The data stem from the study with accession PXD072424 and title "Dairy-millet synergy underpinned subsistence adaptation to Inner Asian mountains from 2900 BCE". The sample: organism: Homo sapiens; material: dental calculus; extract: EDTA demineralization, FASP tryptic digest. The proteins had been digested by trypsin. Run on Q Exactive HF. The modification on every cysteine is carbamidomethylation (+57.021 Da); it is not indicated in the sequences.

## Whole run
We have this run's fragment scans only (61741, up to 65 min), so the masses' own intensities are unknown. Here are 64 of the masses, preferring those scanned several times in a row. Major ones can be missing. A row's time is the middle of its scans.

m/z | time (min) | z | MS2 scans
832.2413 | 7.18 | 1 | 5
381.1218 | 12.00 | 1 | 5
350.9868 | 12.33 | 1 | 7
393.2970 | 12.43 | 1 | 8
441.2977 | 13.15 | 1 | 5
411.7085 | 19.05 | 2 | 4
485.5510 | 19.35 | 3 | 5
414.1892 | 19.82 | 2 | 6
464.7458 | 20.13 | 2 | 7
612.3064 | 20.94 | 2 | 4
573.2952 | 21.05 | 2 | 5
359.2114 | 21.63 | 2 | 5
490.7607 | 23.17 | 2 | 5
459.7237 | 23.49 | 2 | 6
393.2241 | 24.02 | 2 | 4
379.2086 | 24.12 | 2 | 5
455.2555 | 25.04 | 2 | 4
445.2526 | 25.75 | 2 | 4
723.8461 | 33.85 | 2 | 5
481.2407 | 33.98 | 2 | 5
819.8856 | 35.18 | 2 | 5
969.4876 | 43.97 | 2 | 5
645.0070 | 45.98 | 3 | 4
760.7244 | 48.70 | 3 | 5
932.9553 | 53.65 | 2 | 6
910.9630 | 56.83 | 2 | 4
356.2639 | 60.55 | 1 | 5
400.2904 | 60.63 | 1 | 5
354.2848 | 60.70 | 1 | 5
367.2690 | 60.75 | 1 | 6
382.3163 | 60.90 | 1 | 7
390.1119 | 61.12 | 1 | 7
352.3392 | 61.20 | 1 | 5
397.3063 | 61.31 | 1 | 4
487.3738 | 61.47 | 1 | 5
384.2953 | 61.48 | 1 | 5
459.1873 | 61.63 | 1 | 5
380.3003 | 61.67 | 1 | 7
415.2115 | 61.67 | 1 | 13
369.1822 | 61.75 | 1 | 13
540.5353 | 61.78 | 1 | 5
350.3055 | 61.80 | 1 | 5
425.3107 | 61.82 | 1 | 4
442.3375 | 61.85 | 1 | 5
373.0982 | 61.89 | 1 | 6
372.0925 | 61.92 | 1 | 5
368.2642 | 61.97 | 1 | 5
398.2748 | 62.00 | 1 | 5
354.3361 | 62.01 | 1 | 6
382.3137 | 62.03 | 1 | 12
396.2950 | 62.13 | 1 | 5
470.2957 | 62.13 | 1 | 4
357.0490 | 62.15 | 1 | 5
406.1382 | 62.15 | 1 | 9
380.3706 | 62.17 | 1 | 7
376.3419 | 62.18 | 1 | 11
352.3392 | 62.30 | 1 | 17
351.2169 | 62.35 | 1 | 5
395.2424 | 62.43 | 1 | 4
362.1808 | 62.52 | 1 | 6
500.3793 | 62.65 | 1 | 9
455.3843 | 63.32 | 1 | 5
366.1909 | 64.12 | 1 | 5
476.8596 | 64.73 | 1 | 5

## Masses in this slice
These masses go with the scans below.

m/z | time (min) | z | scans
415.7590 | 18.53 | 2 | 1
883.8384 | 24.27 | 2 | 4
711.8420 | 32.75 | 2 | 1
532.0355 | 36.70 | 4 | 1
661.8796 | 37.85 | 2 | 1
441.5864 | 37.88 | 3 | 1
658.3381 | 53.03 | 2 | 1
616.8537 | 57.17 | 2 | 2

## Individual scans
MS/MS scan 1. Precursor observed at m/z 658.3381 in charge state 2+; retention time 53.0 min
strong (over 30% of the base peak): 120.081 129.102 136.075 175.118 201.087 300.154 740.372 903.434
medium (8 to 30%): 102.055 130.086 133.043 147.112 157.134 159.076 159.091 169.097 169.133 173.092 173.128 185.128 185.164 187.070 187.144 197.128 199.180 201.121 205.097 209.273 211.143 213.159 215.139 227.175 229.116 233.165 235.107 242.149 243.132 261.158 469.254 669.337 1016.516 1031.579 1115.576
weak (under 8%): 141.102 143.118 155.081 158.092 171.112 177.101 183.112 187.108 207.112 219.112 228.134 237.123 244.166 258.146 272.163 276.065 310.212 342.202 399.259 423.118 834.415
Peak annotations: 175.118 = y1 | 469.254 = y3 | 669.337 = y5 | 740.372 = y6 | 903.434 = y7 | 1016.516 = y8 | 1115.576 = y9 | 201.087 = b2 | 300.154 = b3 | 158.092 = y1-NH3 | 173.092 = a2 | 272.163 = a3 | 185.164 = VL-CO internal | 201.121 = EV-CO internal | 207.112 = YA-CO internal | 213.159 = VL internal | 229.116 = EV internal | 235.107 = YA internal | 342.202 = EVL internal | 102.055 = imm(E) | 120.081 = imm(F) | 136.075 = imm(Y)
Peptide call: AEVLYAAEFFR, confident, 99%

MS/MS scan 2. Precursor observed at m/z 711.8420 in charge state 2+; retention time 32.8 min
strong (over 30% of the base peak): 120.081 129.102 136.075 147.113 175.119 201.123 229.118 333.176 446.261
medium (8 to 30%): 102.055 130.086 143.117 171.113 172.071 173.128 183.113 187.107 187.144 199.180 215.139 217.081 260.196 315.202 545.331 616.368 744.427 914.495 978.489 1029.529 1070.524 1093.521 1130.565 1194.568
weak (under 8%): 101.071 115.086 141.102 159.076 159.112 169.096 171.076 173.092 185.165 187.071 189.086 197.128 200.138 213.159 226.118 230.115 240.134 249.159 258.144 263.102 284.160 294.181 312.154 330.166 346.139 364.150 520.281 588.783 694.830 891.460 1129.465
Peak annotations: 147.113 = y1 | 333.176 = y3 | 446.261 = y4 | 545.331 = y5 | 616.368 = y6 | 744.427 = y7 | 891.460 = y8 | 978.489 = y9 | 1093.521 = y10 | 1194.568 = y11 | 229.118 = b2 | 330.166 = b3 | 129.102 = y1-H2O | 130.086 = y1-NH3 | 258.144 = y2-H2O | 914.495 = y9-CH4SO | 1130.565 = y11-CH4SO | 588.783 = y11-H2O^2+ | 312.154 = b3-H2O | 201.123 = a2 | 143.117 = AV-CO internal | 159.076 = GE-CO internal | 171.113 = AV internal | 185.165 = VI-CO internal | 187.071 = GE internal | 187.144 = LT-CO internal | 189.086 = TD-CO internal | 197.128 = LT-H2O internal | 213.159 = VI internal | 215.139 = LT internal | 217.081 = TD internal | 101.071 = imm(Q) | 102.055 = imm(E)
Peptide call: DLTDSM(+15.99)QAVIGEK, confident, 99%

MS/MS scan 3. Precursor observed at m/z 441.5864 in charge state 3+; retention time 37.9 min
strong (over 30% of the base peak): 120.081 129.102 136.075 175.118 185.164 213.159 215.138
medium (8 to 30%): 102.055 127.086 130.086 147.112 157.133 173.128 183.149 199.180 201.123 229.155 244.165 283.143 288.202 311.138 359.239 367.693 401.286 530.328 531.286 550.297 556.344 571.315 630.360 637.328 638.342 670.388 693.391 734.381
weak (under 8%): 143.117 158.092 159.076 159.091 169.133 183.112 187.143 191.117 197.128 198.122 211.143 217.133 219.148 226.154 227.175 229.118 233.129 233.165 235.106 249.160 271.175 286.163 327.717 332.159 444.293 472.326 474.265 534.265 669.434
Peak annotations: 175.118 = y1 | 288.202 = y2 | 401.286 = y3 | 530.328 = y4 | 693.391 = y5 | 226.154 = b2 | 531.286 = b5 | 630.360 = b6 | 158.092 = y1-NH3 | 271.175 = y2-NH3 | 332.159 = PYA internal | 102.055 = imm(E) | 136.075 = imm(Y)
Peptide call: KPYAAVYEIIR, confident, 99%

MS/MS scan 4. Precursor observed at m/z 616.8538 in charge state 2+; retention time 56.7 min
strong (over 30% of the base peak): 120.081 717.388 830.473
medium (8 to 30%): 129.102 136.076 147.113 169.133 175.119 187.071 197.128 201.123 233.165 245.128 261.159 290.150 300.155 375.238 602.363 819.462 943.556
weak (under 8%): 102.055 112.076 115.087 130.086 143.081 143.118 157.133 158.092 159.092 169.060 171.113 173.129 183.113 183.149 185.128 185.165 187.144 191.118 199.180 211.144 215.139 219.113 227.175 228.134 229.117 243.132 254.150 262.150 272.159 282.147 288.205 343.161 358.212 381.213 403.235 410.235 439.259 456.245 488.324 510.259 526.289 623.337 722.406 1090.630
Peak annotations: 175.119 = y1 | 262.150 = y2 | 375.238 = y3 | 488.324 = y4 | 602.363 = y5 | 717.388 = y6 | 830.473 = y7 | 943.556 = y8 | 1090.630 = y9 | 143.081 = b2 | 290.150 = b3 | 403.235 = b4 | 158.092 = y1-NH3 | 358.212 = y3-NH3 | 115.087 = a2 | 173.129 = LS-CO internal | 183.113 = LS-H2O internal | 191.118 = AF-CO internal | 199.180 = LL-CO internal | 201.123 = LS internal | 219.113 = AF internal | 227.175 = LL internal | 228.134 = NL internal | 229.117 = LD internal | 233.165 = FL-CO internal | 261.159 = FL internal | 343.161 = LDN internal | 456.245 = LLDN internal | 120.081 = imm(F)
Peptide call: AAFLLDNLLSR, confident, 99%

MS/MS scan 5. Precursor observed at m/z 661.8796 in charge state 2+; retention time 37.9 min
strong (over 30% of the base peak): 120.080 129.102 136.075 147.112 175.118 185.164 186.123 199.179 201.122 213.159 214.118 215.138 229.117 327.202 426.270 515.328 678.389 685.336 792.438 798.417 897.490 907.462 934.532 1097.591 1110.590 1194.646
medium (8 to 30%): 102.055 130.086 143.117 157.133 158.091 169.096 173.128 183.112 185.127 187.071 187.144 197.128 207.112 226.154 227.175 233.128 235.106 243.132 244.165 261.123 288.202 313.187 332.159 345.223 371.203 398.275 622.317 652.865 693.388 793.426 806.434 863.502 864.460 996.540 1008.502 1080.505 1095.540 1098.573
Same neutral mass as scan 3, in a different charge state and at about the same time. Recurring here: scan 3's b2, y1, y2 and y5.
Peak annotations: 175.118 = y1 | 288.202 = y2 | 693.388 = y5 | 863.502 = y7 | 934.532 = y8 | 1097.591 = y9 | 1194.646 = y10 | 226.154 = b2 | 793.426 = b7 | 158.091 = y1-NH3 | 371.203 = b3-H2O | 652.865 = parent-H2O^2+ | 102.055 = imm(E) | 136.075 = imm(Y)
Peptide call: KPYAAVYEIIR, confident, 99%

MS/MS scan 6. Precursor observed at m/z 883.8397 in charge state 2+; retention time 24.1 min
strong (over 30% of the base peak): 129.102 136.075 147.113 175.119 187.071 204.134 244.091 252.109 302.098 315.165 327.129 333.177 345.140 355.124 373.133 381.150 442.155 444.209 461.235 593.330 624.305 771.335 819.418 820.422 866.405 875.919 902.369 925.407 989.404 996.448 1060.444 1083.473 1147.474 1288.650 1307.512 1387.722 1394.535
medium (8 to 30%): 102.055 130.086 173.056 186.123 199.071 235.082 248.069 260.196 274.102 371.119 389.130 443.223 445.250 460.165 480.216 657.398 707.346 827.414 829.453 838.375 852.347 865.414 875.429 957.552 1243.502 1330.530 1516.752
Peak annotations: 147.113 = y1 | 204.134 = y2 | 333.177 = y3 | 461.235 = y4 | 771.335 = y6 | 902.369 = y7 | 989.404 = y8 | 1060.444 = y9 | 1147.474 = y10 | 1307.512 = y11 | 1394.535 = y12 | 187.071 = b2 | 244.091 = b3 | 373.133 = b4 | 460.165 = b5 | 129.102 = y1-H2O | 130.086 = y1-NH3 | 186.123 = y2-H2O | 315.165 = y3-H2O | 443.223 = y4-H2O | 444.209 = y4-NH3 | 838.375 = y7-CH4SO | 925.407 = y8-CH4SO | 996.448 = y9-CH4SO | 1083.473 = y10-CH4SO | 1243.502 = y11-CH4SO | 1330.530 = y12-CH4SO | 355.124 = b4-H2O | 442.155 = b5-H2O | 345.140 = a4 | 173.056 = DG internal | 248.069 = SC internal | 274.102 = GES internal | 302.098 = DGE internal | 389.130 = DGES internal | 102.055 = imm(E) | 136.075 = imm(Y)
Peptide call: ADGESCSASMM(+15.99)YQEGK, leaning, 80%; or ADGESCSASM(+15.99)MYQEGK, doubtful, 15%
The site of the modification is ambiguous.

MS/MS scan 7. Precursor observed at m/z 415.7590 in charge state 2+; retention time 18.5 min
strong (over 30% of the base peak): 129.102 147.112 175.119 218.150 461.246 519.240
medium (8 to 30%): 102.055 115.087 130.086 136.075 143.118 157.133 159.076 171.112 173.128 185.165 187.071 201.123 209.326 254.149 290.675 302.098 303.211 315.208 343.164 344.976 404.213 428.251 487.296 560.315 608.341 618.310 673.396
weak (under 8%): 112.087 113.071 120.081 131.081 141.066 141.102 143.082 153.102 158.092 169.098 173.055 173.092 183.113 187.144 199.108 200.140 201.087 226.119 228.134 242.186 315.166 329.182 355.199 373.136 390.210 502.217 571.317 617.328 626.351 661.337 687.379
Peak annotations: -
Peptide call: unassigned

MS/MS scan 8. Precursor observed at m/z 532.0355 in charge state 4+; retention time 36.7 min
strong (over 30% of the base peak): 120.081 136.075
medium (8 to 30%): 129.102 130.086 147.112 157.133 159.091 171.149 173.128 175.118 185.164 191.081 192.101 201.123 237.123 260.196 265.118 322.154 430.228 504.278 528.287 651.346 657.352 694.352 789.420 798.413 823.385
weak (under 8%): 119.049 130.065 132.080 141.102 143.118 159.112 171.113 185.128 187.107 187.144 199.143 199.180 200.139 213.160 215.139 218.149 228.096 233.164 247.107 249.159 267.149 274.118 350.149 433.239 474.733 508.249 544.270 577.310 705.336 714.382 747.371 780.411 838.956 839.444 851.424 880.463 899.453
Peak annotations: 147.112 = y1 | 218.149 = y2 | 237.123 = b5^2+ | 544.270 = b6 | 129.102 = y1-H2O | 130.086 = y1-NH3 | 200.139 = y2-H2O | 201.123 = y2-NH3 | 120.081 = imm(F)
Peptide call: KDTGAAFATGAGTVITMNKAAK as its M+1 isotope, tentative, 45%; or none of these, tentative, 55%

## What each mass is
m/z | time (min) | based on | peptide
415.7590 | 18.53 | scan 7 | unknown
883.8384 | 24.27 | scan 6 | ADGESCSASMM(+15.99)YQEGK (site uncertain)
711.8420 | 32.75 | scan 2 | DLTDSM(+15.99)QAVIGEK
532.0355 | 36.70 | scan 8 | KDTGAAFATGAGTVITMNKAAK as its M+1 isotope (only a guess)
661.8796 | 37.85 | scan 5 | KPYAAVYEIIR
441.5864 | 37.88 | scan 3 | KPYAAVYEIIR
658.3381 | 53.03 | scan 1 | AEVLYAAEFFR
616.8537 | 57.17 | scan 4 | AAFLLDNLLSR